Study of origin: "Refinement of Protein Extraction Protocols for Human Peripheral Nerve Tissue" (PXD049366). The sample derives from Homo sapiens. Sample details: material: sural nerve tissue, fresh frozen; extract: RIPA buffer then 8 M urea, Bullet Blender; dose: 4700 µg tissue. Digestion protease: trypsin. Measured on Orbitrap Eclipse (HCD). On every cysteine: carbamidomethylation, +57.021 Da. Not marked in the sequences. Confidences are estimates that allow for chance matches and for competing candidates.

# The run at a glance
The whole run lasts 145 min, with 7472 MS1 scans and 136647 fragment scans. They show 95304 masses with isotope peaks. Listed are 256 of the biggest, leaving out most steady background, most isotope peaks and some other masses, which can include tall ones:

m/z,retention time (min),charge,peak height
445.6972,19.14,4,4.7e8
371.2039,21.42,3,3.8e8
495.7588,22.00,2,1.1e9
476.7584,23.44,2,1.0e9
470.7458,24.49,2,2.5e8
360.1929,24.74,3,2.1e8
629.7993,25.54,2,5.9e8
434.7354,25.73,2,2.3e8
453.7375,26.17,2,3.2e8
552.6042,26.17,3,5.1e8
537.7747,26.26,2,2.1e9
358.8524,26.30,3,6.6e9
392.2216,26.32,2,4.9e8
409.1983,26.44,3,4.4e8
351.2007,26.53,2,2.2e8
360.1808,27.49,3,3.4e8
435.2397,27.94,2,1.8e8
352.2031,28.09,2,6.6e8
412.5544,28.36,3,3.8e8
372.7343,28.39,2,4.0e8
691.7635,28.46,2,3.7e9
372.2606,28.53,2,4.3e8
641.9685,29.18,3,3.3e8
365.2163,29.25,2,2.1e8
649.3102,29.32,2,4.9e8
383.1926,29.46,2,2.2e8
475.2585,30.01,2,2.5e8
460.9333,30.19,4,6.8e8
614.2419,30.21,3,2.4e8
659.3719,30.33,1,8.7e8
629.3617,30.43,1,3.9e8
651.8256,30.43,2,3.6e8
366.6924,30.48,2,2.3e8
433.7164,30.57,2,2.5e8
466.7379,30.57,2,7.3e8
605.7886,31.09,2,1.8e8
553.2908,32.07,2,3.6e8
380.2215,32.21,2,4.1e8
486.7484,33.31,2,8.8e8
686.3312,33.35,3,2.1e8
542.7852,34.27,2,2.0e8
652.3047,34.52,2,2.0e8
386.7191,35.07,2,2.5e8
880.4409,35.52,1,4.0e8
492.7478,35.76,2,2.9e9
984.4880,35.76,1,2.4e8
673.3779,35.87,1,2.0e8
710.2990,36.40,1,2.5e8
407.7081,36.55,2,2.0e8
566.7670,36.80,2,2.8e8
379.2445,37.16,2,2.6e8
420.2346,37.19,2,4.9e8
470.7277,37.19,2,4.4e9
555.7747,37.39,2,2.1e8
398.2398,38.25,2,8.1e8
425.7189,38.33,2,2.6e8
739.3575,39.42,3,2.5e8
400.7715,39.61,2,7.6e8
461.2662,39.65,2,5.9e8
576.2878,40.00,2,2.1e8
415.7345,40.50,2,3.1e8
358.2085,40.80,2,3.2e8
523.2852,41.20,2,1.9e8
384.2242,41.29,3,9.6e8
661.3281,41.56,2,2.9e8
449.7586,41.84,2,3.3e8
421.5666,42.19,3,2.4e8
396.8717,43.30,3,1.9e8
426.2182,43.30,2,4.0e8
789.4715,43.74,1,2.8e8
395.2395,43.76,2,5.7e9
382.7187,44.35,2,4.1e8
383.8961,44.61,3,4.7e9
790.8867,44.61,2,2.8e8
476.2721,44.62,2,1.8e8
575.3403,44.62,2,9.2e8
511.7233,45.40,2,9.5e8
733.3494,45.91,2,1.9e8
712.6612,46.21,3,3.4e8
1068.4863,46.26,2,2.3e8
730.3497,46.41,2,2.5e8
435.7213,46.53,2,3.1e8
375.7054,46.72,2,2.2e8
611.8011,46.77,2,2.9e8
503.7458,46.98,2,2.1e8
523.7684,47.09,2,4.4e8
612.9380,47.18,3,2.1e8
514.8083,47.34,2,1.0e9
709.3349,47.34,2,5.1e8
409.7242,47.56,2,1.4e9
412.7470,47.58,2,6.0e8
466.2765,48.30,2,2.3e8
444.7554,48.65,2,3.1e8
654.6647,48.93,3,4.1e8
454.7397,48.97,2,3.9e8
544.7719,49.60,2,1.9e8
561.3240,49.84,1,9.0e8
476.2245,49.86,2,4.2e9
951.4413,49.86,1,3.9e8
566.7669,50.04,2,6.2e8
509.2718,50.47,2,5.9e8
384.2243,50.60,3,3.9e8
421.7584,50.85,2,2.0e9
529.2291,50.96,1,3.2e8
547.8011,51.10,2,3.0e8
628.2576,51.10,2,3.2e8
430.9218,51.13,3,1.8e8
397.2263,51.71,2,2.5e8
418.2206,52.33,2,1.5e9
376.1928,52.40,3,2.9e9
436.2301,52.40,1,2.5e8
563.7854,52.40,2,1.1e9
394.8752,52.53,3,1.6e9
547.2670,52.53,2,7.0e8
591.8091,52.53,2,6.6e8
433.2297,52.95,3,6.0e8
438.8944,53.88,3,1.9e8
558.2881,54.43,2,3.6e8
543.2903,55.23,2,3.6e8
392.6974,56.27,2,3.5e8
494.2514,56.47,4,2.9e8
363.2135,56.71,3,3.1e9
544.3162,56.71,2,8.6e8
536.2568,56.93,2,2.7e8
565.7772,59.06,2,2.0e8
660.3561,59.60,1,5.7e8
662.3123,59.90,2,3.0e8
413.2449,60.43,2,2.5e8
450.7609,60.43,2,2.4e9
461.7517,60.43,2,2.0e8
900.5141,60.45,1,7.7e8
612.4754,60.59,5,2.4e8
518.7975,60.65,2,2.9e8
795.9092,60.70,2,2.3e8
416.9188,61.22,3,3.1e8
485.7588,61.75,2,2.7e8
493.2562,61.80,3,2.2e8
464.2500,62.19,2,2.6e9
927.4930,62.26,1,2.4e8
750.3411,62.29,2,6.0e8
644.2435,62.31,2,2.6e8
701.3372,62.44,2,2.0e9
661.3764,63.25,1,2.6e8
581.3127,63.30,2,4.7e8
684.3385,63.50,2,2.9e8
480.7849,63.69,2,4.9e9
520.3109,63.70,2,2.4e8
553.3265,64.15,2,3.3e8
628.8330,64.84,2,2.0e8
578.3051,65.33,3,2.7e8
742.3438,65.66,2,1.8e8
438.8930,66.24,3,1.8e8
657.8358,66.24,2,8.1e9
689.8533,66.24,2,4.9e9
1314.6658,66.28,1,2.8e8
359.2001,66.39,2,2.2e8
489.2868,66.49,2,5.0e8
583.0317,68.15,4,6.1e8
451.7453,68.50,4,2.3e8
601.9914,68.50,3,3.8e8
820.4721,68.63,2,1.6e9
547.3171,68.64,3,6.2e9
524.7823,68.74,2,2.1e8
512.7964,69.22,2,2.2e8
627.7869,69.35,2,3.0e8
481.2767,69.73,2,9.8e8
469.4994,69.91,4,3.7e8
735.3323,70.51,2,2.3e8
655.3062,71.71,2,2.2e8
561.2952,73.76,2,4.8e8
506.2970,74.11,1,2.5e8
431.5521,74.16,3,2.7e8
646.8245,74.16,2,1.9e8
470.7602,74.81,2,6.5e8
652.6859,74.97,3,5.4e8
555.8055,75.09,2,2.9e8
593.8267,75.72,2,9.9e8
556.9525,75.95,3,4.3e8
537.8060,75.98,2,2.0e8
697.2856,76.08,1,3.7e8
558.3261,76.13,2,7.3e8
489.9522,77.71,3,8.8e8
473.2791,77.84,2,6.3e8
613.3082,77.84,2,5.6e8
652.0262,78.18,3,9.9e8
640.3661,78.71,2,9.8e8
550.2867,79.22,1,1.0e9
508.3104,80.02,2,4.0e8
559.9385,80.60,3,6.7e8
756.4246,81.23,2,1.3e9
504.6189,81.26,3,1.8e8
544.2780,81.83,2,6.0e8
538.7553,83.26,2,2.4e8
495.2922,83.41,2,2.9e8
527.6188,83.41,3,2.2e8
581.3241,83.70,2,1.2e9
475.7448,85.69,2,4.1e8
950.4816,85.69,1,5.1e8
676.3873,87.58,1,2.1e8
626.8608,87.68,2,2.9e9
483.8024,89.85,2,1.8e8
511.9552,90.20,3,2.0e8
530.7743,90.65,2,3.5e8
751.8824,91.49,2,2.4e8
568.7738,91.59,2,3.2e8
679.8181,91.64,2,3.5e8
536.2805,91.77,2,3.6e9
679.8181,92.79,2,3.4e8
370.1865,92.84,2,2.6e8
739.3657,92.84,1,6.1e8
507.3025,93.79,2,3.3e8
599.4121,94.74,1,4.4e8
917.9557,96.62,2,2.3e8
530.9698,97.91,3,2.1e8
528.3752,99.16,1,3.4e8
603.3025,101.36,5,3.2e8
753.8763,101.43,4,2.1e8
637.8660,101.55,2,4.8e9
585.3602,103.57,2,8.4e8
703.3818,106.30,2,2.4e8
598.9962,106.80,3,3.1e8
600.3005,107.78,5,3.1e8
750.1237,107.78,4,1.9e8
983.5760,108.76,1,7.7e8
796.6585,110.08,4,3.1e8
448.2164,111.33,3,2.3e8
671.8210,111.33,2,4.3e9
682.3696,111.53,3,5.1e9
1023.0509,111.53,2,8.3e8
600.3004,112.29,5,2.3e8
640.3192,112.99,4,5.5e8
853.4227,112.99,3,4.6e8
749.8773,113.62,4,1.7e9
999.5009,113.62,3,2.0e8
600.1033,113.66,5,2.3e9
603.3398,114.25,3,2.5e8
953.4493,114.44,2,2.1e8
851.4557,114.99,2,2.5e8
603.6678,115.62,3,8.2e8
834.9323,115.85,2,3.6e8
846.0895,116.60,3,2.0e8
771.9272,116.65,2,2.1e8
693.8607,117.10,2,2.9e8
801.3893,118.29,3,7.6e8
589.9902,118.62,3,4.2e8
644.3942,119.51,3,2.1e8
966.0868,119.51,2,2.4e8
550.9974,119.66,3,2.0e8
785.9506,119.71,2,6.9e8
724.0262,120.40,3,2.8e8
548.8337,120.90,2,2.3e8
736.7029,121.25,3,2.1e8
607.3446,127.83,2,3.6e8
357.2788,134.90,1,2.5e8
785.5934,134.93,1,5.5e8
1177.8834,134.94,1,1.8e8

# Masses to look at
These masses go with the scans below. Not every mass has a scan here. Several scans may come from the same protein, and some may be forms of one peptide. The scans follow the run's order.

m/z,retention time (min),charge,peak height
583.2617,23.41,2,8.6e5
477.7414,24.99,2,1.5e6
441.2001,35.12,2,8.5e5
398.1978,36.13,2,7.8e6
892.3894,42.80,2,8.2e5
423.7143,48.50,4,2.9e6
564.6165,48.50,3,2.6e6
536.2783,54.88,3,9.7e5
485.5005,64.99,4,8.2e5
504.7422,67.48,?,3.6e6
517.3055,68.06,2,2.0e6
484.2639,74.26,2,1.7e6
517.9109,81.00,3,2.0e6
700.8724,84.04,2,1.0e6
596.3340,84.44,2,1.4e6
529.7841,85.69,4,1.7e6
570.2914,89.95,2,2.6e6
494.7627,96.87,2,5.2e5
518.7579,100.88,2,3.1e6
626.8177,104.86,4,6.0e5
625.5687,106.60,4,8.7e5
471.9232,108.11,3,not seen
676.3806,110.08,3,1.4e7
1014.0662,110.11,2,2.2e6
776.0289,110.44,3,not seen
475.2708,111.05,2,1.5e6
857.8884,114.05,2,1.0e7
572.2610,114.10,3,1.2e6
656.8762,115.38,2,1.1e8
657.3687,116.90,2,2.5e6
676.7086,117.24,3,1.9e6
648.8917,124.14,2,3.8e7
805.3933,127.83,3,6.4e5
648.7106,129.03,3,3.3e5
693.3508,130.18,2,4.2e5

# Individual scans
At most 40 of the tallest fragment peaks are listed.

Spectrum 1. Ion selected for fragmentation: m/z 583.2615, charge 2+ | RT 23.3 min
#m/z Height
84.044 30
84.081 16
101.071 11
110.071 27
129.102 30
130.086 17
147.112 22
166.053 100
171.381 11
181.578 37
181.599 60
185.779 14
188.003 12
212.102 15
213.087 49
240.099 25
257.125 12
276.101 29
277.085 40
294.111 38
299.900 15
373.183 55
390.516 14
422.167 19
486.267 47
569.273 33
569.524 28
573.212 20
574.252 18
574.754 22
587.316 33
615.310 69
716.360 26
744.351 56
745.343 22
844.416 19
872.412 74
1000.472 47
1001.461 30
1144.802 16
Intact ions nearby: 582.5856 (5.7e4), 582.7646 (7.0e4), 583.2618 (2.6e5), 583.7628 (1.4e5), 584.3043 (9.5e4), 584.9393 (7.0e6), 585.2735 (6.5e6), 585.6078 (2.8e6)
Possible identities:
#1 RSELEEQQM[Oxidation] (99%)
Protein: Cytoplasmic dynein 1 heavy chain 1 (DYNC1H1, Q14204)
Marked peaks: 166.053: y1 | 294.111: y2 | 422.167: y3 | 373.183: b3 | 486.267: b4 | 615.310: b5 | 744.351: b6 | 872.412: b7 | 1000.472: b8 | 276.101: y2-18 | 277.085: y2-17 | 587.316: a5 | 716.360: a6 | 844.416: a7 | 574.252: precursor-18^2 | 257.125: internal QQ | 84.044: imm E-18 | 101.071: imm Q | 574.754: precursor-18^2 M+1

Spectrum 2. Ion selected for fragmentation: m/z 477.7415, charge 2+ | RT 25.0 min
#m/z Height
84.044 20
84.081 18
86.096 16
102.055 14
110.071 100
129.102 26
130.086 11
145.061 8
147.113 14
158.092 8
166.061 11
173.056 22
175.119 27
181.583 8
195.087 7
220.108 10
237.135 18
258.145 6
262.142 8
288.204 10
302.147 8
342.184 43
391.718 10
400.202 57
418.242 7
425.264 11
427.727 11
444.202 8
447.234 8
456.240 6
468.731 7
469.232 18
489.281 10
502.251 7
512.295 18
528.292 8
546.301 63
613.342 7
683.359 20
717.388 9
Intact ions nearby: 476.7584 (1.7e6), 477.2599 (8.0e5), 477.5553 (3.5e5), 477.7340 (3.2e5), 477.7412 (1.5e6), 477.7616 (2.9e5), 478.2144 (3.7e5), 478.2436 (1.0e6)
Possible identities:
#1 [Carbamyl]-EVHGAVGSR (90%)
Protein: Myelin protein P0 (MPZ, P25189)
Marked peaks: 175.119: y1 | 418.242: y4 | 489.281: y5 | 546.301: y6 | 683.359: y7 | 342.184: y7^2 | 391.718: y8^2 | 173.056: b1 | 158.092: y1-17 | 302.147: y3-17 | 528.292: y6-18 | 145.061: a1 | 469.232: precursor-17^2 | 195.087: internal HG | 237.135: internal VH | 84.044: imm E-18 | 102.055: imm E | 110.071: imm H

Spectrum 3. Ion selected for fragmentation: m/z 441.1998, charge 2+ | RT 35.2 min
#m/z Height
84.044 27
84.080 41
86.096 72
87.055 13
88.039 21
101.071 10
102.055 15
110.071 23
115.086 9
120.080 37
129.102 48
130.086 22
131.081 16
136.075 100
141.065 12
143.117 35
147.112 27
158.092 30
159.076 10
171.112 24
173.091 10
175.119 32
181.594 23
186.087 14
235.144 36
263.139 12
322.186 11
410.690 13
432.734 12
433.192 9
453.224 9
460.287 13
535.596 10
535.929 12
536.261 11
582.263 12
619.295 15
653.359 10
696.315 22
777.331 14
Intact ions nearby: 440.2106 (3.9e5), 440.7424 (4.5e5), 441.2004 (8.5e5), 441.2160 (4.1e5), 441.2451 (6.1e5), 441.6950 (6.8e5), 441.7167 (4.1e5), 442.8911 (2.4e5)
Possible identities:
#1 NANEMFR (85%)
#2 none of these (15%)
Protein: Cytoplasmic dynein 1 heavy chain 1 (DYNC1H1, Q14204)
Marked peaks: 175.119: y1 | 322.186: y2 | 453.224: y3 | 582.263: y4 | 696.315: y5 | 186.087: b2 | 87.055: a1 | 158.092: a2 | 84.044: imm E-18 | 102.055: imm E | 120.080: imm F

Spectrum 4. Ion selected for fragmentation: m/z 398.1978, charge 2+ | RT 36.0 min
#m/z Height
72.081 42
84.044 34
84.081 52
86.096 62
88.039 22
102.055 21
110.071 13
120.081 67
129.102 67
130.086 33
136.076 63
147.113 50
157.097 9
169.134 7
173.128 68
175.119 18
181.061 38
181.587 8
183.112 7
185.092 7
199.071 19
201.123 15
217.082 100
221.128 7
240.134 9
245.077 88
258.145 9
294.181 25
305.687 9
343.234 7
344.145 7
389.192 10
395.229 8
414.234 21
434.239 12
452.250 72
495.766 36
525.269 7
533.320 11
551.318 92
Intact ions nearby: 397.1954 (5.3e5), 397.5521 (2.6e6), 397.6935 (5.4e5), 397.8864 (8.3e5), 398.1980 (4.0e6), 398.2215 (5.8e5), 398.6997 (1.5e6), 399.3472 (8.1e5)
Possible identities:
#1 DEVGTFK (99%)
Protein: Myelin protein P0 (MPZ, P25189)
Marked peaks: 147.113: y1 | 294.181: y2 | 395.229: y3 | 452.250: y4 | 551.318: y5 | 245.077: b2 | 344.145: b3 | 129.102: y1-18 | 130.086: y1-17 | 434.239: y4-18 | 88.039: a1 | 217.082: a2 | 389.192: precursor-18^2 | 157.097: internal VG | 240.134: internal VGT-18 | 258.145: internal VGT | 72.081: imm V | 84.044: imm E-18 | 84.081: imm K-17 | 102.055: imm E | 120.081: imm F

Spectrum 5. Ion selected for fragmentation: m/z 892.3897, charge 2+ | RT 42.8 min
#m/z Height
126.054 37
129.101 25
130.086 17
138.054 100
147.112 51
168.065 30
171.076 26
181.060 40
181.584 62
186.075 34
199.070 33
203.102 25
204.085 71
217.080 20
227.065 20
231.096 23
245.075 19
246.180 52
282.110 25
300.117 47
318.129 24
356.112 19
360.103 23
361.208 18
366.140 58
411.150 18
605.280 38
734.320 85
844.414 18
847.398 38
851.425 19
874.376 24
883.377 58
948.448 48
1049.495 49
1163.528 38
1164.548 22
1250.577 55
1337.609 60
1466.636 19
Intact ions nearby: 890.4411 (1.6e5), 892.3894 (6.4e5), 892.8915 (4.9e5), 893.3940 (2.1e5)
Possible identities:
#1 ESTESSNTTIEDEDVK (99%)
Protein: Calcium/calmodulin-dependent protein kinase type II subunit delta (CAMK2D, Q13557)
Marked peaks: 147.112: y1 | 246.180: y2 | 361.208: y3 | 605.280: y5 | 734.320: y6 | 847.398: y7 | 948.448: y8 | 1049.495: y9 | 1163.528: y10 | 1250.577: y11 | 1337.609: y12 | 1466.636: y13 | 217.080: b2 | 318.129: b3 | 129.101: y1-18 | 130.086: y1-17 | 199.070: b2-18 | 300.117: b3-18 | 883.377: precursor-18^2 | 203.102: internal TT | 227.065: internal ED-18 | 231.096: internal TE | 245.075: internal ED | 360.103: internal DED

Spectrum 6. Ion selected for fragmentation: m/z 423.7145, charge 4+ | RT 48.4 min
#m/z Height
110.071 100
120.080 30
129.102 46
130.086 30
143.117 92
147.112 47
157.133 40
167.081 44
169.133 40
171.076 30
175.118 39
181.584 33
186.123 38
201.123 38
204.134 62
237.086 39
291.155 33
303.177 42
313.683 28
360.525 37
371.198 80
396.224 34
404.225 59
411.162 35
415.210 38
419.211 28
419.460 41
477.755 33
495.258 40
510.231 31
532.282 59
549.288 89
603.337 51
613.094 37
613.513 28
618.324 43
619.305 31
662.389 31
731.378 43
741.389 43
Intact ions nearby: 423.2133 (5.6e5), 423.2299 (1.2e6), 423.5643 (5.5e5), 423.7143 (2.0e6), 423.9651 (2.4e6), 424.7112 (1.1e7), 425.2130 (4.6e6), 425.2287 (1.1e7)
Possible identities:
#1 DGTHVVENVDATHIGK (90%)
Protein: Coagulation factor XIII A chain (F13A1, P00488)
Marked peaks: 147.112: y1 | 204.134: y2 | 313.683: y6^2 | 741.389: y7 | 371.198: y7^2 | 477.755: y9^2 | 411.162: b4 | 510.231: b5 | 129.102: y1-18 | 130.086: y1-17 | 186.123: y2-18 | 419.211: precursor-18^4 | 419.460: precursor-17^4 | 110.071: imm H

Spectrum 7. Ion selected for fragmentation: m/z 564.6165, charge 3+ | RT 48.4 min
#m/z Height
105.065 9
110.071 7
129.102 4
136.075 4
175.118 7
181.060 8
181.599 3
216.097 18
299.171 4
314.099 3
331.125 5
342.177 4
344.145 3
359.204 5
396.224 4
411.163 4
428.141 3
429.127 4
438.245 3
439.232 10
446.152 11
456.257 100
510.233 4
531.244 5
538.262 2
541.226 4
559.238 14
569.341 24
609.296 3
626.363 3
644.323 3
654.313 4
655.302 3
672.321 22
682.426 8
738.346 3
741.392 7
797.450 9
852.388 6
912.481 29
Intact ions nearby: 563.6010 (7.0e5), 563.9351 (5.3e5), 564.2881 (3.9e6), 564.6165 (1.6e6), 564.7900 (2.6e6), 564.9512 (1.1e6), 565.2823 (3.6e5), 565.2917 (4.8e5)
Same neutral mass as scan 6, in a different charge state and at about the same time. Shared peaks include scan 6's b4, b5 and y7.
Possible identities:
#1 DGTHVVENVDATHIGK (90%)
Protein: Coagulation factor XIII A chain (F13A1, P00488)
Marked peaks: 626.363: y6 | 741.392: y7 | 411.163: b4 | 510.233: b5 | 609.296: b6 | 738.346: b7 | 852.388: b8 | 129.102: y1-18 | 110.071: imm H
Likely co-fragmented peptide: SQDDIIPPSR [z=2] - 175.118: y1 | 216.097: b2 | 331.125: b3 | 359.204: y3 | 446.152: b4 | 456.257: y4 | 559.238: b5 | 569.341: y5 | 672.321: b6 | 682.426: y6 | 797.450: y7 | 912.481: y8

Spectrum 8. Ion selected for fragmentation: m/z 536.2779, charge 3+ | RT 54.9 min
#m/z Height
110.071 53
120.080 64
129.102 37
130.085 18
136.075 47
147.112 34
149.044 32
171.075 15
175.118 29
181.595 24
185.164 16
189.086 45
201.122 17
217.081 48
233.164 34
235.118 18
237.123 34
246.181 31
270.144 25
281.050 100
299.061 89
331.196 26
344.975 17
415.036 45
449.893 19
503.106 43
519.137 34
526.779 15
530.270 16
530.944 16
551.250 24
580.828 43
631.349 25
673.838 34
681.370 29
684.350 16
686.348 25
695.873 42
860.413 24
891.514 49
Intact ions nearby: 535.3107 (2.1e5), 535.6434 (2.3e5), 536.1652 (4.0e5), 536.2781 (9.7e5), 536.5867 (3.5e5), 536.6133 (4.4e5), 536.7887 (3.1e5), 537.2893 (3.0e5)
Possible identities:
#1 SEETPATPIGQAIHR (90%)
Protein: Cytoplasmic dynein 1 heavy chain 1 (DYNC1H1, Q14204)
Marked peaks: 175.118: y1 | 681.370: y6 | 891.514: y8 | 580.828: y11^2 | 631.349: y12^2 | 695.873: y13^2 | 217.081: b2 | 189.086: a2 | 530.270: precursor-18^3 | 270.144: internal TPA | 110.071: imm H

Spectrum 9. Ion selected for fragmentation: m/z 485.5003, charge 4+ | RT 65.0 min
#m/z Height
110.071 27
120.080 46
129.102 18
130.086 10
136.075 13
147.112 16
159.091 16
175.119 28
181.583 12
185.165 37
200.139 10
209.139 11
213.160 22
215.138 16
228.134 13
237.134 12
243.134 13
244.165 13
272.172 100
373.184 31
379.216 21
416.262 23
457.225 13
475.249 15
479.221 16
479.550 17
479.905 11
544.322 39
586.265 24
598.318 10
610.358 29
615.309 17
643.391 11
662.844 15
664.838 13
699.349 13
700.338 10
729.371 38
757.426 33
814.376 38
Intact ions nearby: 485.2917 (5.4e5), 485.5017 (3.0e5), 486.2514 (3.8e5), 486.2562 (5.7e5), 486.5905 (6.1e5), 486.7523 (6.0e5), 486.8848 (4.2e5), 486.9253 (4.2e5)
Possible identities:
#1 RSELEEQQMHLNVGLR (90%)
Protein: Cytoplasmic dynein 1 heavy chain 1 (DYNC1H1, Q14204)
Marked peaks: 175.119: y1 | 598.318: y10^2 | 662.844: y11^2 | 373.184: b3 | 615.309: b5 | 110.071: imm H
Likely co-fragmented peptide: HVYGELDVQIQR [z=3] - 237.134: b2 | 416.262: y3 | 544.322: y4 | 586.265: b5 | 643.391: y5 | 699.349: b6 | 814.376: b7

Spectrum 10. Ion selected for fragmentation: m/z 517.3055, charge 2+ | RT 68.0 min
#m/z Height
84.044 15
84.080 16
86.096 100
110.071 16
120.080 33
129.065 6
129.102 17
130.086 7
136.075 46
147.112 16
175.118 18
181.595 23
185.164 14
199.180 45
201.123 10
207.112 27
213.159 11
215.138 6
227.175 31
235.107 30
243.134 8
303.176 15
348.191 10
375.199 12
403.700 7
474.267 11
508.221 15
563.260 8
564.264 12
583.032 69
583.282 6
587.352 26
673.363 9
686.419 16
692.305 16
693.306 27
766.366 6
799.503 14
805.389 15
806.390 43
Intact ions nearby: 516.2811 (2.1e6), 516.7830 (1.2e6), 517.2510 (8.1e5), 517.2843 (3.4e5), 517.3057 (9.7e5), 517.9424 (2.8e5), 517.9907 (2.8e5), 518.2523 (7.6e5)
Possible identities:
#1 YALVLVNNK (99%)
Protein: Biglycan (BGN, P21810)
Marked peaks: 147.112: y1 | 375.199: y3 | 474.267: y4 | 587.352: y5 | 686.419: y6 | 799.503: y7 | 235.107: b2 | 348.191: b3 | 129.102: y1-18 | 130.086: y1-17 | 207.112: a2 | 84.080: imm K-17 | 86.096: imm L/I | 136.075: imm Y

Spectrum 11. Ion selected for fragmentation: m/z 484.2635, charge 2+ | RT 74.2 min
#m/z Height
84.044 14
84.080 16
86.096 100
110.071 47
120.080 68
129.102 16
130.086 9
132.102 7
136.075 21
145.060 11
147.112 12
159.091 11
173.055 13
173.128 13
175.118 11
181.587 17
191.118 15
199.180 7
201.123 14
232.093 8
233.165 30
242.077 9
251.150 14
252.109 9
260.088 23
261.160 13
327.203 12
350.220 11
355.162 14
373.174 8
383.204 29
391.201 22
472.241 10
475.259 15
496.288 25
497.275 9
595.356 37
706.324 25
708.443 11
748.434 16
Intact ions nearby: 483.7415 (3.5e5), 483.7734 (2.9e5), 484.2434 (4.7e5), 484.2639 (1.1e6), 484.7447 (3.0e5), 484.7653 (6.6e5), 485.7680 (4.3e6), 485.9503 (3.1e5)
Possible identities:
#1 DGSIVIHNL (99%)
Protein: Myelin protein P0 (MPZ, P25189)
Marked peaks: 132.102: y1 | 383.204: y3 | 496.288: y4 | 595.356: y5 | 708.443: y6 | 173.055: b2 | 260.088: b3 | 373.174: b4 | 472.241: b5 | 242.077: b3-18 | 355.162: b4-18 | 145.060: a2 | 232.093: a3 | 475.259: precursor-18^2 | 173.128: internal SI-28 | 201.123: internal SI | 251.150: internal IH | 252.109: internal HN | 350.220: internal VIH | 86.096: imm L/I | 110.071: imm H

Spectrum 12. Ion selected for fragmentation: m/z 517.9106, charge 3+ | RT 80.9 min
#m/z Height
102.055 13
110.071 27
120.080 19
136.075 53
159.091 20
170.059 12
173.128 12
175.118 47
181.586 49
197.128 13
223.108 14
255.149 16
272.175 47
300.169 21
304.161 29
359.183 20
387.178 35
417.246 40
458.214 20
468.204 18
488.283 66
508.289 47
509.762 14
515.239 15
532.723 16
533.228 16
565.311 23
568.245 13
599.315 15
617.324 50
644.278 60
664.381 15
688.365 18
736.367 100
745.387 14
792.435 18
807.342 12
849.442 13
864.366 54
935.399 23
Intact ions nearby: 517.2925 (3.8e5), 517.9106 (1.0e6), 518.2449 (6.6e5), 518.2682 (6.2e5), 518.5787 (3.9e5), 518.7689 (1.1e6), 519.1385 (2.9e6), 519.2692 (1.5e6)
Possible identities:
#1 EVPPPPAEESEENK (40%)
#2 none of these (60%)
Protein: Isoform 2 of Anthrax toxin receptor 1 (ANTXR1, Q9H6X2-2), if the peptide is right
Marked peaks: 864.366: y7 | 935.399: y8 | 468.204: y8^2 | 617.324: b6 | 688.365: b7 | 599.315: b6-18 | 102.055: a1

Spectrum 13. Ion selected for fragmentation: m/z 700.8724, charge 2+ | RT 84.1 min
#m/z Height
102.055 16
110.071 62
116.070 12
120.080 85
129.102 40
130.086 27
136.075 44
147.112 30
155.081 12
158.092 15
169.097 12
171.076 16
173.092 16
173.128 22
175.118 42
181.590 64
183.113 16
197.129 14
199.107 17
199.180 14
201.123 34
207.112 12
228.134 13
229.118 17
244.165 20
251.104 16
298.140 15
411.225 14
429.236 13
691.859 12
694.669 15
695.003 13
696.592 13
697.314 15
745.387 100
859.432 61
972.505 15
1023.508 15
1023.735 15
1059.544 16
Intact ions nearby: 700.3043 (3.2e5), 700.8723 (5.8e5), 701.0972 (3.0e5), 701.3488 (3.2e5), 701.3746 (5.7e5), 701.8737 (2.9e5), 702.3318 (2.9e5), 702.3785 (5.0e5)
Possible identities:
#1 LDLSLNPSGEVTR (99%)
Protein: CD166 antigen (ALCAM, Q13740)
Marked peaks: 175.118: y1 | 745.387: y7 | 859.432: y8 | 972.505: y9 | 1059.544: y10 | 229.118: b2 | 429.236: b4 | 158.092: y1-17 | 411.225: b4-18 | 201.123: a2 | 691.859: precursor-18^2 | 102.055: imm E

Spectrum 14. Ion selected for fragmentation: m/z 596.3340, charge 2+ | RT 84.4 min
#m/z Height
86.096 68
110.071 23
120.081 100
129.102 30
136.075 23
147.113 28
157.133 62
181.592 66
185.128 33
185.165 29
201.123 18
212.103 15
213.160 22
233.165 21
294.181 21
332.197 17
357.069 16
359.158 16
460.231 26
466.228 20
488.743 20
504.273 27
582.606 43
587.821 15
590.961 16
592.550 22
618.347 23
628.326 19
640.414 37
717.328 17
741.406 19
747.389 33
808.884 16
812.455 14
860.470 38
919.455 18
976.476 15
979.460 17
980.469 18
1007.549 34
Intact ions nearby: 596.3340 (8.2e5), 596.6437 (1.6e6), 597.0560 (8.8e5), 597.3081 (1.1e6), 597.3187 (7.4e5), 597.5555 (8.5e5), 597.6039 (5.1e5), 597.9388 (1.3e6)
Possible identities:
#1 ALFLETEQLK (99%)
Protein: CD166 antigen (ALCAM, Q13740)
Marked peaks: 147.113: y1 | 618.347: y5 | 747.389: y6 | 860.470: y7 | 1007.549: y8 | 504.273: y8^2 | 185.128: b2 | 332.197: b3 | 129.102: y1-18 | 157.133: a2 | 587.821: precursor-17^2 | 359.158: internal TEQ | 86.096: imm L/I | 120.081: imm F

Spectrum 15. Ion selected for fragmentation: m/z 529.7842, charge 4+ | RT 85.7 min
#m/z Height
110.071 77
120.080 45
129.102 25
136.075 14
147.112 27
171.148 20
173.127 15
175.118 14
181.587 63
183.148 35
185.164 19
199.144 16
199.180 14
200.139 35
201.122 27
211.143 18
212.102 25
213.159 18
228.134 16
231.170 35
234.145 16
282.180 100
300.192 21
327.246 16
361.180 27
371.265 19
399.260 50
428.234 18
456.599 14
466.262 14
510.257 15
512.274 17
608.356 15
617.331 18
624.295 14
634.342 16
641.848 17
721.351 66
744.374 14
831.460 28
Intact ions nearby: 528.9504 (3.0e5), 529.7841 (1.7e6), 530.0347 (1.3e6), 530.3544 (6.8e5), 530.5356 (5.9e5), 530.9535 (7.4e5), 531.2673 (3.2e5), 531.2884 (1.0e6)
Possible identities:
#1 PLFLHHVIMHGIPNFESK (90%)
Protein: Tensin-1 (TNS1, Q9HBL0)
Marked peaks: 147.112: y1 | 234.145: y2 | 510.257: y4 | 624.295: y5 | 721.351: y6 | 361.180: y6^2 | 211.143: b2 | 608.356: b5 | 641.848: b11^2 | 428.234: b11^3 | 129.102: y1-18 | 183.148: a2 | 110.071: imm H | 120.080: imm F

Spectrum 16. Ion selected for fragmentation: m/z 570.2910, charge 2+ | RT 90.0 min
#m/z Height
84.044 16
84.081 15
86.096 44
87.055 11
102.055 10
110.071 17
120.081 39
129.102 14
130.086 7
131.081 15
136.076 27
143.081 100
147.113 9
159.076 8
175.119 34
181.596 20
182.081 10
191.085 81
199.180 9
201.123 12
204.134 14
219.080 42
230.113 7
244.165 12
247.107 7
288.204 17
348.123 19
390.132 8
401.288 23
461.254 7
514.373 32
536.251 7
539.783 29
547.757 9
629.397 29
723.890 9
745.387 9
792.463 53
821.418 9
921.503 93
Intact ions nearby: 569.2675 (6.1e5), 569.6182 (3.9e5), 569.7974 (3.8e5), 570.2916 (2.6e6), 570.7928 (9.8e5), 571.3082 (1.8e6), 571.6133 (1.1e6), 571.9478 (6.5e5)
Possible identities:
#1 SMEYDILIR (99%)
Protein: Laminin subunit beta-1 (LAMB1, P07942)
Marked peaks: 175.119: y1 | 288.204: y2 | 401.288: y3 | 514.373: y4 | 629.397: y5 | 792.463: y6 | 921.503: y7 | 461.254: y7^2 | 219.080: b2 | 348.123: b3 | 191.085: a2 | 84.044: imm E-18 | 86.096: imm L/I | 102.055: imm E | 136.076: imm Y

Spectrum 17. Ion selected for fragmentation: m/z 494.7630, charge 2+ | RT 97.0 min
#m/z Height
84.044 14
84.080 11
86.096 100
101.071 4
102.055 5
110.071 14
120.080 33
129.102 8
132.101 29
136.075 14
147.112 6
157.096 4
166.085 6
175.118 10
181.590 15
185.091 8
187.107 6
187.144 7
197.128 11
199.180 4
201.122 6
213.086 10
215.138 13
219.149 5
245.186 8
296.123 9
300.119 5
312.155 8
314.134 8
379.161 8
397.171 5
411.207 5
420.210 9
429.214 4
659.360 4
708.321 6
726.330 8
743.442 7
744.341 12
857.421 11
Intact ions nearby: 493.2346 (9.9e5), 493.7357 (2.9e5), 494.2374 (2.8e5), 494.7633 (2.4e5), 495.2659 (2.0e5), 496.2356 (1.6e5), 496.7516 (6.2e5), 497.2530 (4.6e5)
Possible identities:
#1 EISPDTTLL (50%)
#2 none of these (50%)
Protein: Biglycan (BGN, P21810), if the peptide is right
Marked peaks: 132.101: y1 | 245.186: y2 | 659.360: y6 | 744.341: b7 | 857.421: b8 | 312.155: b3-18 | 726.330: b7-18 | 102.055: a1 | 215.138: a2 | 157.096: internal SP-28 | 185.091: internal SP | 201.122: internal IS | 213.086: internal PD | 296.123: internal PDT-18 | 300.119: internal SPD | 314.134: internal PDT | 84.044: imm E-18 | 86.096: imm L/I

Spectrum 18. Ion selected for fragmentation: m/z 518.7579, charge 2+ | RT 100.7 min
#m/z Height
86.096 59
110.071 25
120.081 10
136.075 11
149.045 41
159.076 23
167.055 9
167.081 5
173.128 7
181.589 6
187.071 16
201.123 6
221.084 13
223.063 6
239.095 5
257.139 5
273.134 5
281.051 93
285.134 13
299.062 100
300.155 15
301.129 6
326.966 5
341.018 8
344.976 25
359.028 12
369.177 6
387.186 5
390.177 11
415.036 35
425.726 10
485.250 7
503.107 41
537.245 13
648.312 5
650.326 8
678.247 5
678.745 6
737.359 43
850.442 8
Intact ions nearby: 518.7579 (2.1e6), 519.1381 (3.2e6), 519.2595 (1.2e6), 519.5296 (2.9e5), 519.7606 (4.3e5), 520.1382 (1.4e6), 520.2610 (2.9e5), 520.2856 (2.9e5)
Possible identities:
#1 DAISIFHYA (99%)
Protein: Myelin protein P0 (MPZ, P25189)
Marked peaks: 390.177: y3 | 537.245: y4 | 650.326: y5 | 737.359: y6 | 850.442: y7 | 425.726: y7^2 | 187.071: b2 | 300.155: b3 | 387.186: b4 | 369.177: b4-18 | 159.076: a2 | 485.250: internal SIFH | 86.096: imm L/I | 110.071: imm H | 120.081: imm F | 136.075: imm Y

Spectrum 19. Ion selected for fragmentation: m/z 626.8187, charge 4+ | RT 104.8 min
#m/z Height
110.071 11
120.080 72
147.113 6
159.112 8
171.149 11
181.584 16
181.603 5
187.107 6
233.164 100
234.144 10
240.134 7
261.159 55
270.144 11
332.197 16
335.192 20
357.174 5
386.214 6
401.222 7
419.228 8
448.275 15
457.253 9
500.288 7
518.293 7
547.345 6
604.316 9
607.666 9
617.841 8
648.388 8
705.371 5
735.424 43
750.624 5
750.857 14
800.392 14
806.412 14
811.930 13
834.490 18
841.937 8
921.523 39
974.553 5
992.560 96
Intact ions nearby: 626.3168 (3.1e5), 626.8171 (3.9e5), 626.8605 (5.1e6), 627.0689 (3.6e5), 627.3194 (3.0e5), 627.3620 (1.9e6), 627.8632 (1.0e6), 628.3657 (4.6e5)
Possible identities:
#1 HETLNPDSHLIENVVTTFAPNR (90%)
Protein: Laminin subunit beta-1 (LAMB1, P07942)
Marked peaks: 386.214: y3 | 457.253: y4 | 604.316: y5 | 705.371: y6 | 806.412: y7 | 750.857: b13^2 | 800.392: b14^2 | 357.174: internal IEN | 110.071: imm H | 120.080: imm F

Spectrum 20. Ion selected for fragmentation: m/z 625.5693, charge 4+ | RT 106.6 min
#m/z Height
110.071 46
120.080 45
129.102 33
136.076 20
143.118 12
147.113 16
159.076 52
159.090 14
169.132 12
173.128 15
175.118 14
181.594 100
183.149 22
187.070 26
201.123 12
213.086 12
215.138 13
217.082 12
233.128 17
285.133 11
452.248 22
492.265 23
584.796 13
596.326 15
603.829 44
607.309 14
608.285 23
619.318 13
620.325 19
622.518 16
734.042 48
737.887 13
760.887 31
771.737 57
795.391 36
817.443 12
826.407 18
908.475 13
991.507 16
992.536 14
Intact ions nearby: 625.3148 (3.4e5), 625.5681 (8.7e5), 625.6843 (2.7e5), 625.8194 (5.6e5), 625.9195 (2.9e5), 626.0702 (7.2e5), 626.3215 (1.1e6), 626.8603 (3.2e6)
Possible identities:
#1 DAISIFHYAKGQPYIDEVGTFK (90%)
Protein: Myelin protein P0 (MPZ, P25189)
Marked peaks: 147.113: y1 | 452.248: y4 | 795.391: y7 | 908.475: y8 | 584.796: y10^2 | 734.042: y19^3 | 771.737: y20^3 | 187.070: b2 | 607.309: b16^3 | 129.102: y1-18 | 991.507: y17-18^2 | 159.076: a2 | 173.128: internal IS-28 | 201.123: internal IS | 285.133: internal FH | 110.071: imm H | 120.080: imm F | 136.076: imm Y

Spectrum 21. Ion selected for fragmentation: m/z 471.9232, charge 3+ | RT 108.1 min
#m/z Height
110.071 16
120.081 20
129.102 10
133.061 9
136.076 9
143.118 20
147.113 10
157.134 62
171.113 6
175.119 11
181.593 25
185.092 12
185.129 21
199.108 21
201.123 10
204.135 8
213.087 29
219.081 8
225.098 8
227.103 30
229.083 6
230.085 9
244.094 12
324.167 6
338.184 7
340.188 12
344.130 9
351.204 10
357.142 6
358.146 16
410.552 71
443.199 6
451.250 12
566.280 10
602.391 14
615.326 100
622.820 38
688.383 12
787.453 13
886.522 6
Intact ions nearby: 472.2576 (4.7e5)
Possible identities:
#1 ALPDMVVSHLFGK (99%)
Protein: Protein NDRG1 (NDRG1, Q92597)
Marked peaks: 147.113: y1 | 204.135: y2 | 351.204: y3 | 688.383: y6 | 787.453: y7 | 886.522: y8 | 615.326: y11^2 | 410.552: y11^3 | 185.129: b2 | 129.102: y1-18 | 157.134: a2 | 324.167: internal VSH | 338.184: internal SHL | 344.130: internal PDM | 443.199: internal PDMV | 110.071: imm H | 120.081: imm F

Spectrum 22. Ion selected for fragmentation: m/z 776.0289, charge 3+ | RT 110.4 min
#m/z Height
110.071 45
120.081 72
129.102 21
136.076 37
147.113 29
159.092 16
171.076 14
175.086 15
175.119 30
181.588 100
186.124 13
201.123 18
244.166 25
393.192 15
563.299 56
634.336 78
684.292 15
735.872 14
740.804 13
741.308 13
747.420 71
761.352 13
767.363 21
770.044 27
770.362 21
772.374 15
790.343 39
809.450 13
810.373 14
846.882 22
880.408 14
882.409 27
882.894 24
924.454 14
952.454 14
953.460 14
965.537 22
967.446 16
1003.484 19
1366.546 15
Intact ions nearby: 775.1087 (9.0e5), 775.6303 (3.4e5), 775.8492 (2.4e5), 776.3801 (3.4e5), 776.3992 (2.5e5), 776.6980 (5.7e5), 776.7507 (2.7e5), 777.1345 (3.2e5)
Possible identities:
#1 STESAFHYEADGANVLAGIMSR (90%)
Protein: Integrin beta-4 (ITGB4, P16144)
Marked peaks: 175.119: y1 | 393.192: y3 | 563.299: y5 | 634.336: y6 | 747.420: y7 | 1366.546: b13 | 740.804: b14^2 | 790.343: b15^2 | 846.882: b16^2 | 882.409: b17^2 | 967.446: b19^2 | 952.454: y18-18^2 | 171.076: b2-18 | 770.362: precursor-17^3 | 110.071: imm H | 120.081: imm F | 136.076: imm Y | 741.308: b14^2 M+1

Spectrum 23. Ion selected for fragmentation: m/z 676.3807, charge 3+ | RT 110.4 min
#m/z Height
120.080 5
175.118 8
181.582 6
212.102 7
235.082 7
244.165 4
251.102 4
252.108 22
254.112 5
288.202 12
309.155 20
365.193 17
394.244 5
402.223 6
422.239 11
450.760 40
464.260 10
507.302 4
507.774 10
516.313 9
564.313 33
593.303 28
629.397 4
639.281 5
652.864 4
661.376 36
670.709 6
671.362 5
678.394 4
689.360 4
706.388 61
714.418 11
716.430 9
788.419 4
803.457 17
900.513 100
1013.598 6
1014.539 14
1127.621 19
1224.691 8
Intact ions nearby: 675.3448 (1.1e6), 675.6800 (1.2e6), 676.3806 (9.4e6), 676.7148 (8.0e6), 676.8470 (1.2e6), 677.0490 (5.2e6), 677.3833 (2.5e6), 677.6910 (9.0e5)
Possible identities:
#1 NHLVEIPPNLPSSLVELR (99%)
Protein: Biglycan (BGN, P21810)
Marked peaks: 175.118: y1 | 288.202: y2 | 516.313: y4 | 629.397: y5 | 716.430: y6 | 900.513: y8 | 450.760: y8^2 | 1013.598: y9 | 507.302: y9^2 | 661.376: y12^2 | 252.108: b2 | 365.193: b3 | 464.260: b4 | 593.303: b5 | 706.388: b6 | 402.223: b7^2 | 1014.539: b9 | 507.774: b9^2 | 1127.621: b10 | 564.313: b10^2 | 652.864: y12-17^2 | 235.082: b2-17 | 689.360: b6-17 | 678.394: a6 | 670.709: precursor-17^3 | 212.102: internal PN | 309.155: internal PPN | 422.239: internal IPPN

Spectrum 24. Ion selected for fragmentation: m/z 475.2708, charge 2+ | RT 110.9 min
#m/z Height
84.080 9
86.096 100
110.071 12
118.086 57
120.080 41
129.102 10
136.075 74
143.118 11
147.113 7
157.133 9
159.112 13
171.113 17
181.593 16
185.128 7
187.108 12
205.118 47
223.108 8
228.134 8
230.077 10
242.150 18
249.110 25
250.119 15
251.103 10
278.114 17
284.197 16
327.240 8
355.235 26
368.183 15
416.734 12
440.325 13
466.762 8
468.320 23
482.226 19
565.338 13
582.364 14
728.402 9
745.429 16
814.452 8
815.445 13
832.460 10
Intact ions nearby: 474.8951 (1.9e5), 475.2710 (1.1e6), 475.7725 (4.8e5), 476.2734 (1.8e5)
Possible identities:
#1 LGLALNYSV (99%)
Protein: 14-3-3 protein gamma (YWHAG, P61981)
Marked peaks: 118.086: y1 | 205.118: y2 | 368.183: y3 | 482.226: y4 | 171.113: b2 | 284.197: b3 | 355.235: b4 | 468.320: b5 | 582.364: b6 | 745.429: b7 | 832.460: b8 | 187.108: y2-18 | 565.338: b6-17 | 728.402: b7-17 | 814.452: b8-18 | 143.118: a2 | 327.240: a4 | 440.325: a5 | 466.762: precursor-17^2 | 157.133: internal LA-28 | 185.128: internal LA | 223.108: internal YS-28 | 228.134: internal LN | 242.150: internal GLA | 250.119: internal NY-28 | 251.103: internal YS | 278.114: internal NY | 86.096: imm L/I | 136.075: imm Y

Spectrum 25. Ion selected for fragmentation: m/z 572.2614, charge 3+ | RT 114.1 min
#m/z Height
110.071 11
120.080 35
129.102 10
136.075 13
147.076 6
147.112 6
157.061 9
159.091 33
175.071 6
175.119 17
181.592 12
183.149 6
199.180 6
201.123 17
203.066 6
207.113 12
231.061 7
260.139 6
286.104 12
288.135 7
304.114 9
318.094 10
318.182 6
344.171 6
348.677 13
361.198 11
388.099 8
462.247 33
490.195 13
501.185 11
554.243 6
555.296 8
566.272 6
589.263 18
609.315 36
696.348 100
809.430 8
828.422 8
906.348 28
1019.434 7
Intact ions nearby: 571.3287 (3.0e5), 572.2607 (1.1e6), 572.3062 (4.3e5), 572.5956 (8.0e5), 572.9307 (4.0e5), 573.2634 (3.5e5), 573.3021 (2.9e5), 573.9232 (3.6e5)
Possible identities:
#1 SSEWVSDDISFTWR (99%)
Protein: Myelin protein P0 (MPZ, P25189)
Marked peaks: 175.119: y1 | 361.198: y2 | 462.247: y3 | 609.315: y4 | 696.348: y5 | 348.677: y5^2 | 809.430: y6 | 175.071: b2 | 304.114: b3 | 490.195: b4 | 589.263: b5 | 906.348: b8 | 1019.434: b9 | 344.171: y2-17 | 157.061: b2-18 | 286.104: b3-18 | 147.076: a2 | 201.123: internal IS | 203.066: internal SD | 231.061: internal DD | 260.139: internal TW-28 | 288.135: internal TW | 318.094: internal SDD | 120.080: imm F | 159.091: imm W

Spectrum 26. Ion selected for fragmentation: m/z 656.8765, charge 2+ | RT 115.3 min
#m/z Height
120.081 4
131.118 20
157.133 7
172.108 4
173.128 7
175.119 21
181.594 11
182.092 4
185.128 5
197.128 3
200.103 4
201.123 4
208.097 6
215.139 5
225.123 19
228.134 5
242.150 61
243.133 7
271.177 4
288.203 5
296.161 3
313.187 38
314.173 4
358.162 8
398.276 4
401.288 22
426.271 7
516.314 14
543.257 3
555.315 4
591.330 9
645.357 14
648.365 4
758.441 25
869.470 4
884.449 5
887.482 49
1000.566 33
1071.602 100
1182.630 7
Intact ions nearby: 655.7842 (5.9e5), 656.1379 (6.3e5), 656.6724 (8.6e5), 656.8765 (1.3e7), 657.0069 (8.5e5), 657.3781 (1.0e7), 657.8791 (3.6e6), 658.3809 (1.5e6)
Possible identities:
#1 IQAIELEDLLR (99%)
Protein: Biglycan (BGN, P21810)
Marked peaks: 175.119: y1 | 288.203: y2 | 401.288: y3 | 516.314: y4 | 645.357: y5 | 758.441: y6 | 887.482: y7 | 1000.566: y8 | 1071.602: y9 | 242.150: b2 | 313.187: b3 | 426.271: b4 | 555.315: b5 | 271.177: y2-17 | 314.173: y5-18^2 | 869.470: y7-18 | 1182.630: y10-17 | 591.330: y10-18^2 | 225.123: b2-17 | 296.161: b3-17 | 398.276: a4 | 648.365: precursor-17^2 | 157.133: internal AI-28 | 172.108: internal QA-28 | 185.128: internal AI | 200.103: internal QA | 215.139: internal IE-28 | 243.133: internal IE | 358.162: internal LED

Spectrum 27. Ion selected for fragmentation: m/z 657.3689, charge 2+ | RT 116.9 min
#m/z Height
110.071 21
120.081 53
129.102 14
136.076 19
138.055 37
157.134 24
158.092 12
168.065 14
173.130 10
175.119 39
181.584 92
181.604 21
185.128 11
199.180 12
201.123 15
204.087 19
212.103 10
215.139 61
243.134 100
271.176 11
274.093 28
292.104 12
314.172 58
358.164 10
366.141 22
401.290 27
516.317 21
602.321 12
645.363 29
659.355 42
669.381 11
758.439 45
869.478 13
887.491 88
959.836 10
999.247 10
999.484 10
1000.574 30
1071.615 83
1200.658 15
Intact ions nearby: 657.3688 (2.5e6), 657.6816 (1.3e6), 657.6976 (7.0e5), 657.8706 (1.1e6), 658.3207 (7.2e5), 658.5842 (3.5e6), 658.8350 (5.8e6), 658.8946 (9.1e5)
Relative to scan 26, the neutral mass is about 0.98 Da heavier. Shared peaks include that scan's y1, y3, y4, y5, y6, y7, y8 and y9. Moved by the same mass: scan 26's b2 to 243.134, b3 to 314.172.
Possible identities:
#1 IQ[Deamidated]AIELEDLLR (99%)
Protein: Biglycan (BGN, P21810)
Marked peaks: 175.119: y1 | 401.290: y3 | 516.317: y4 | 645.363: y5 | 758.439: y6 | 887.491: y7 | 1000.574: y8 | 1071.615: y9 | 1200.658: y10 | 243.134: b2 | 314.172: b3 | 669.381: b6 | 158.092: y1-17 | 271.176: y2-17 | 869.478: y7-18 | 215.139: a2 | 157.134: internal AI-28 | 185.128: internal AI | 358.164: internal LED

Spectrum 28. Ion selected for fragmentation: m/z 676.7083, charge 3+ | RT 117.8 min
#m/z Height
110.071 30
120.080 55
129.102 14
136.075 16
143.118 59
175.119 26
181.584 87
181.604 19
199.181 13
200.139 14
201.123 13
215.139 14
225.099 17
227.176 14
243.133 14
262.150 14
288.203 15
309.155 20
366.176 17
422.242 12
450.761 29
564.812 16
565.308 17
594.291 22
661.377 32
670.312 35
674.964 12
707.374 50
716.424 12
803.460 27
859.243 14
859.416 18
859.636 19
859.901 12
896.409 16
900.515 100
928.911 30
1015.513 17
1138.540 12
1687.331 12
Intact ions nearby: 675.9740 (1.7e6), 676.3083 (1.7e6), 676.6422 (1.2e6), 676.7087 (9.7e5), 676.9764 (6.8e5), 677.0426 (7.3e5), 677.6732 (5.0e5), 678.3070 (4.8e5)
Compared with scan 23, the neutral mass is about 0.98 Da heavier. The peaks in common include that scan's y1, y2, y6, y8, y8^2 and y12^2. Shifted by that mass, divided by the ion's charge: scan 23's b3 to 366.176, b5 to 594.291, b6 to 707.374, b9 to 1015.513, b10^2 to 564.812.
Possible identities:
#1 N[Deamidated]HLVEIPPNLPSSLVELR (95%)
Protein: Biglycan (BGN, P21810)
Marked peaks: 175.119: y1 | 288.203: y2 | 716.424: y6 | 803.460: y7 | 900.515: y8 | 450.761: y8^2 | 661.377: y12^2 | 366.176: b3 | 594.291: b5 | 707.374: b6 | 1015.513: b9 | 564.812: b10^2 | 225.099: a2 | 201.123: internal SL | 215.139: internal EI-28 | 243.133: internal EI | 309.155: internal PPN | 422.242: internal IPPN | 110.071: imm H

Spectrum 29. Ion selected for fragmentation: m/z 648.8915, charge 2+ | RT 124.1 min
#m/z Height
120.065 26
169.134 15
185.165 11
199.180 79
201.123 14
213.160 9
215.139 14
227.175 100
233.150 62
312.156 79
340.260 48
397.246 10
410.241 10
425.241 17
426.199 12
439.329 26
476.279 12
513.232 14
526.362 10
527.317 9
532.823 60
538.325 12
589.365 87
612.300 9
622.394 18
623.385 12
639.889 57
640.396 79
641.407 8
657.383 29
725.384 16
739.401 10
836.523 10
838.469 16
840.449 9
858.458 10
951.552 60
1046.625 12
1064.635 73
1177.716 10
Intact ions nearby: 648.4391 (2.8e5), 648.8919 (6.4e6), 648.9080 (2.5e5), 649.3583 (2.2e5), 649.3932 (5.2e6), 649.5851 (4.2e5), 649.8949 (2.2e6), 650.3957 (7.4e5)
Possible identities:
#1 LLIVSNPVDILT (75%)
#2 LIIVSNPVDILT (20%)
I/L variants: identical fragment masses.
Protein: L-lactate dehydrogenase A chain (LDHA, P00338) (or a close relative)
Marked peaks (best match): 120.065: y1 | 233.150: y2 | 657.383: y6 | 858.458: y8 | 227.175: b2 | 340.260: b3 | 439.329: b4 | 526.362: b5 | 640.396: b6 | 836.523: b8 | 951.552: b9 | 1064.635: b10 | 1177.716: b11 | 215.139: y2-18 | 840.449: y8-18 | 622.394: b6-18 | 1046.625: b10-18 | 199.180: a2 | 639.889: precursor-18^2 | 185.165: internal IV-28 | 213.160: internal IV | 312.156: internal PVD | 425.241: internal PVDI | 426.199: internal NPVD | 538.325: internal PVDIL

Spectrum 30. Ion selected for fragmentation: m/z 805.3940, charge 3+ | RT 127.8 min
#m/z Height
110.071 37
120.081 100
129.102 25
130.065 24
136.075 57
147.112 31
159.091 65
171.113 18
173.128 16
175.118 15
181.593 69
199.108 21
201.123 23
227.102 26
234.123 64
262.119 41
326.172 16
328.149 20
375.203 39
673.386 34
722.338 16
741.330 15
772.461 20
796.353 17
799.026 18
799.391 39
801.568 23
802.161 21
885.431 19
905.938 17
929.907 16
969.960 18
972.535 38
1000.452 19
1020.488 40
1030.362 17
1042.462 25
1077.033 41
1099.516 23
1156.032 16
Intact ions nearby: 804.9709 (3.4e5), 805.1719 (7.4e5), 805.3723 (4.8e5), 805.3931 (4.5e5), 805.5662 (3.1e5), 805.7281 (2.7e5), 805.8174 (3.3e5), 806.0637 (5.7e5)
Possible identities:
#1 NFLTQDSADLDSIEAVANEVLK with a sodium ion in place of a proton (+21.982 Da) (unlocalised) (40%)
#2 none of these (60%)
Protein: Laminin subunit beta-1 (LAMB1, P07942), if the peptide is right
Marked peaks: 147.112: y1 | 673.386: y6 | 772.461: y7 | 972.535: y9 | 905.938: y17^2 | 969.960: y18^2 | 1020.488: y19^2 | 1077.033: y20^2 | 262.119: b2 | 375.203: b3 | 129.102: y1-18 | 234.123: a2 | 799.391: precursor-18^3 | 171.113: internal AV | 173.128: internal SI-28 | 201.123: internal SI | 120.081: imm F

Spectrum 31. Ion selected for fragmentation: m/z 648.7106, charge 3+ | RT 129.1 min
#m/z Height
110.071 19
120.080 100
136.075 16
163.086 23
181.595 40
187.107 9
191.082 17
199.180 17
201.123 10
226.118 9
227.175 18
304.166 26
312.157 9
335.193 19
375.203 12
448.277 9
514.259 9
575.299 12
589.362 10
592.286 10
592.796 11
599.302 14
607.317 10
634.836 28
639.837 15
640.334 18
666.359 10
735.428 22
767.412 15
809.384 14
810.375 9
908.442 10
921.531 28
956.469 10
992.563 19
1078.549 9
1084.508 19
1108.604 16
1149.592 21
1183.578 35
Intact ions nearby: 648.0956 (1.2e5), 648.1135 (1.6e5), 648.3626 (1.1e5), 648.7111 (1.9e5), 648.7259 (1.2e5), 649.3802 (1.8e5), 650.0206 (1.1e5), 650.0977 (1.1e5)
Possible identities:
#1 LLIVSNPVDILTYVAWK (85%)
#2 none of these (15%)
Protein: L-lactate dehydrogenase A chain (LDHA, P00338) (or a close relative)
Marked peaks: 666.359: y5 | 767.412: y6 | 1108.604: y9 | 227.175: b2 | 375.203: y6-18^2 | 199.180: a2 | 136.075: imm Y

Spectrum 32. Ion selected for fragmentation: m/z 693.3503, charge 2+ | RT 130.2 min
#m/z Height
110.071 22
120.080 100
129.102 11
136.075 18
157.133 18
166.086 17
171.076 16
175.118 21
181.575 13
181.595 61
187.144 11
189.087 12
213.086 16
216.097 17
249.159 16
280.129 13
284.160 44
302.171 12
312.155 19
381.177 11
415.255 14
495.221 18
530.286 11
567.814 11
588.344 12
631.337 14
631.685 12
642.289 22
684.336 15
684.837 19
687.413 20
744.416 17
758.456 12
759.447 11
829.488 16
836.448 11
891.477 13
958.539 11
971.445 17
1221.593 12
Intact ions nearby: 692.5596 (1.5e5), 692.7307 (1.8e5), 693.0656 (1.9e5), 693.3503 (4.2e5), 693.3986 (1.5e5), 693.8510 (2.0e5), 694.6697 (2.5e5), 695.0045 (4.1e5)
Possible identities:
#1 STLIDTLFNTNF (99%)
Protein: Septin-10 (SEPTIN10, Q9P0V9)
Marked peaks: 166.086: y1 | 280.129: y2 | 381.177: y3 | 495.221: y4 | 642.289: y5 | 971.445: y8 | 189.087: b2 | 302.171: b3 | 415.255: b4 | 530.286: b5 | 631.337: b6 | 744.416: b7 | 891.477: b8 | 171.076: b2-18 | 284.160: b3-18 | 684.336: precursor-18^2 | 684.837: precursor-17^2 | 216.097: internal NT | 120.080: imm F

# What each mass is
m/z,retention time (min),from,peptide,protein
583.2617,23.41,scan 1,RSELEEQQM[Oxidation],DYNC1H1
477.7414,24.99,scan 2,[Carbamyl]-EVHGAVGSR,MPZ
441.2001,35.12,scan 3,NANEMFR,DYNC1H1
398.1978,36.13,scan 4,DEVGTFK,MPZ
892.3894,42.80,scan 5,ESTESSNTTIEDEDVK,CAMK2D
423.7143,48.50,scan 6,DGTHVVENVDATHIGK,F13A1
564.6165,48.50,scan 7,DGTHVVENVDATHIGK,F13A1
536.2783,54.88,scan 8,SEETPATPIGQAIHR,DYNC1H1
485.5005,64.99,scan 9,RSELEEQQMHLNVGLR,DYNC1H1
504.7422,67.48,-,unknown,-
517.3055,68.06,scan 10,YALVLVNNK,BGN
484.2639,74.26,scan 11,DGSIVIHNL,MPZ
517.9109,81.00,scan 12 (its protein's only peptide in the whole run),EVPPPPAEESEENK (only a guess),"ANTXR1, if the peptide is right (rests on one peptide)"
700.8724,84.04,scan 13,LDLSLNPSGEVTR,ALCAM
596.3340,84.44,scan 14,ALFLETEQLK,ALCAM
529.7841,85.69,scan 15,PLFLHHVIMHGIPNFESK,TNS1
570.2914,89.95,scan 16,SMEYDILIR,LAMB1
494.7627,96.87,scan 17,EISPDTTLL (uncertain),"BGN, if the peptide is right"
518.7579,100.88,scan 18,DAISIFHYA,MPZ
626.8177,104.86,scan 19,HETLNPDSHLIENVVTTFAPNR,LAMB1
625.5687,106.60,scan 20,DAISIFHYAKGQPYIDEVGTFK,MPZ
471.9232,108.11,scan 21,ALPDMVVSHLFGK,NDRG1
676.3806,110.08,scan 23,NHLVEIPPNLPSSLVELR,BGN
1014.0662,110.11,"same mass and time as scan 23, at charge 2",NHLVEIPPNLPSSLVELR,BGN
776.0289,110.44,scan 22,STESAFHYEADGANVLAGIMSR,ITGB4
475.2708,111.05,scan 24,LGLALNYSV,YWHAG
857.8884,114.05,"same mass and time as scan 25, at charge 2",SSEWVSDDISFTWR,MPZ
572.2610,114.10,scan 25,SSEWVSDDISFTWR,MPZ
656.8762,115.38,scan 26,IQAIELEDLLR,BGN
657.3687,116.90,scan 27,IQ[Deamidated]AIELEDLLR,BGN
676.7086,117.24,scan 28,N[Deamidated]HLVEIPPNLPSSLVELR,BGN
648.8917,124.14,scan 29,LLIVSNPVDILT (I or L uncertain),LDHA (or a close relative)
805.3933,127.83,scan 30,"NFLTQDSADLDSIEAVANEVLK, carrying a sodium ion in place of a proton (+21.982 Da) at an undetermined site (only a guess)","LAMB1, if the peptide is right"
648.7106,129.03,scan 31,LLIVSNPVDILTYVAWK,LDHA (or a close relative)
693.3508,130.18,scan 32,STLIDTLFNTNF,SEPTIN10

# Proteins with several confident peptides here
- Scans 1, 3, 8 and 9: 4 peptides of Cytoplasmic dynein 1 heavy chain 1 (DYNC1H1, Q14204). These scans cover residues 577-583, 3191-3206 and 3975-3989 of its 4646 residues.
- Scans 2, 4, 11, 18, 20 and 25: 6 peptides of Myelin protein P0 (MPZ, P25189). These scans cover residues 37-45, 54-67, 75-96 and 109-117 of its 248 residues.
- Scans 10, 23, 26, 27 and 28: 3 peptides of Biglycan (BGN, P21810). These scans cover residues 117-125, 148-165 and 241-251 of its 368 residues. Scan 17 may belong here too.
- Scans 13 and 14: 2 peptides of CD166 antigen (ALCAM, Q13740). These scans cover residues 143-152 and 332-344 of its 583 residues.
- Scans 16 and 19: 2 peptides of Laminin subunit beta-1 (LAMB1, P07942). These scans cover residues 86-107 and 607-615 of its 1786 residues. Scan 30 may belong here too.
- Scans 29 and 31: 2 peptides of L-lactate dehydrogenase A chain (LDHA, P00338). These scans cover residues 133-149 of its 332 residues. Each could also come from a close relative.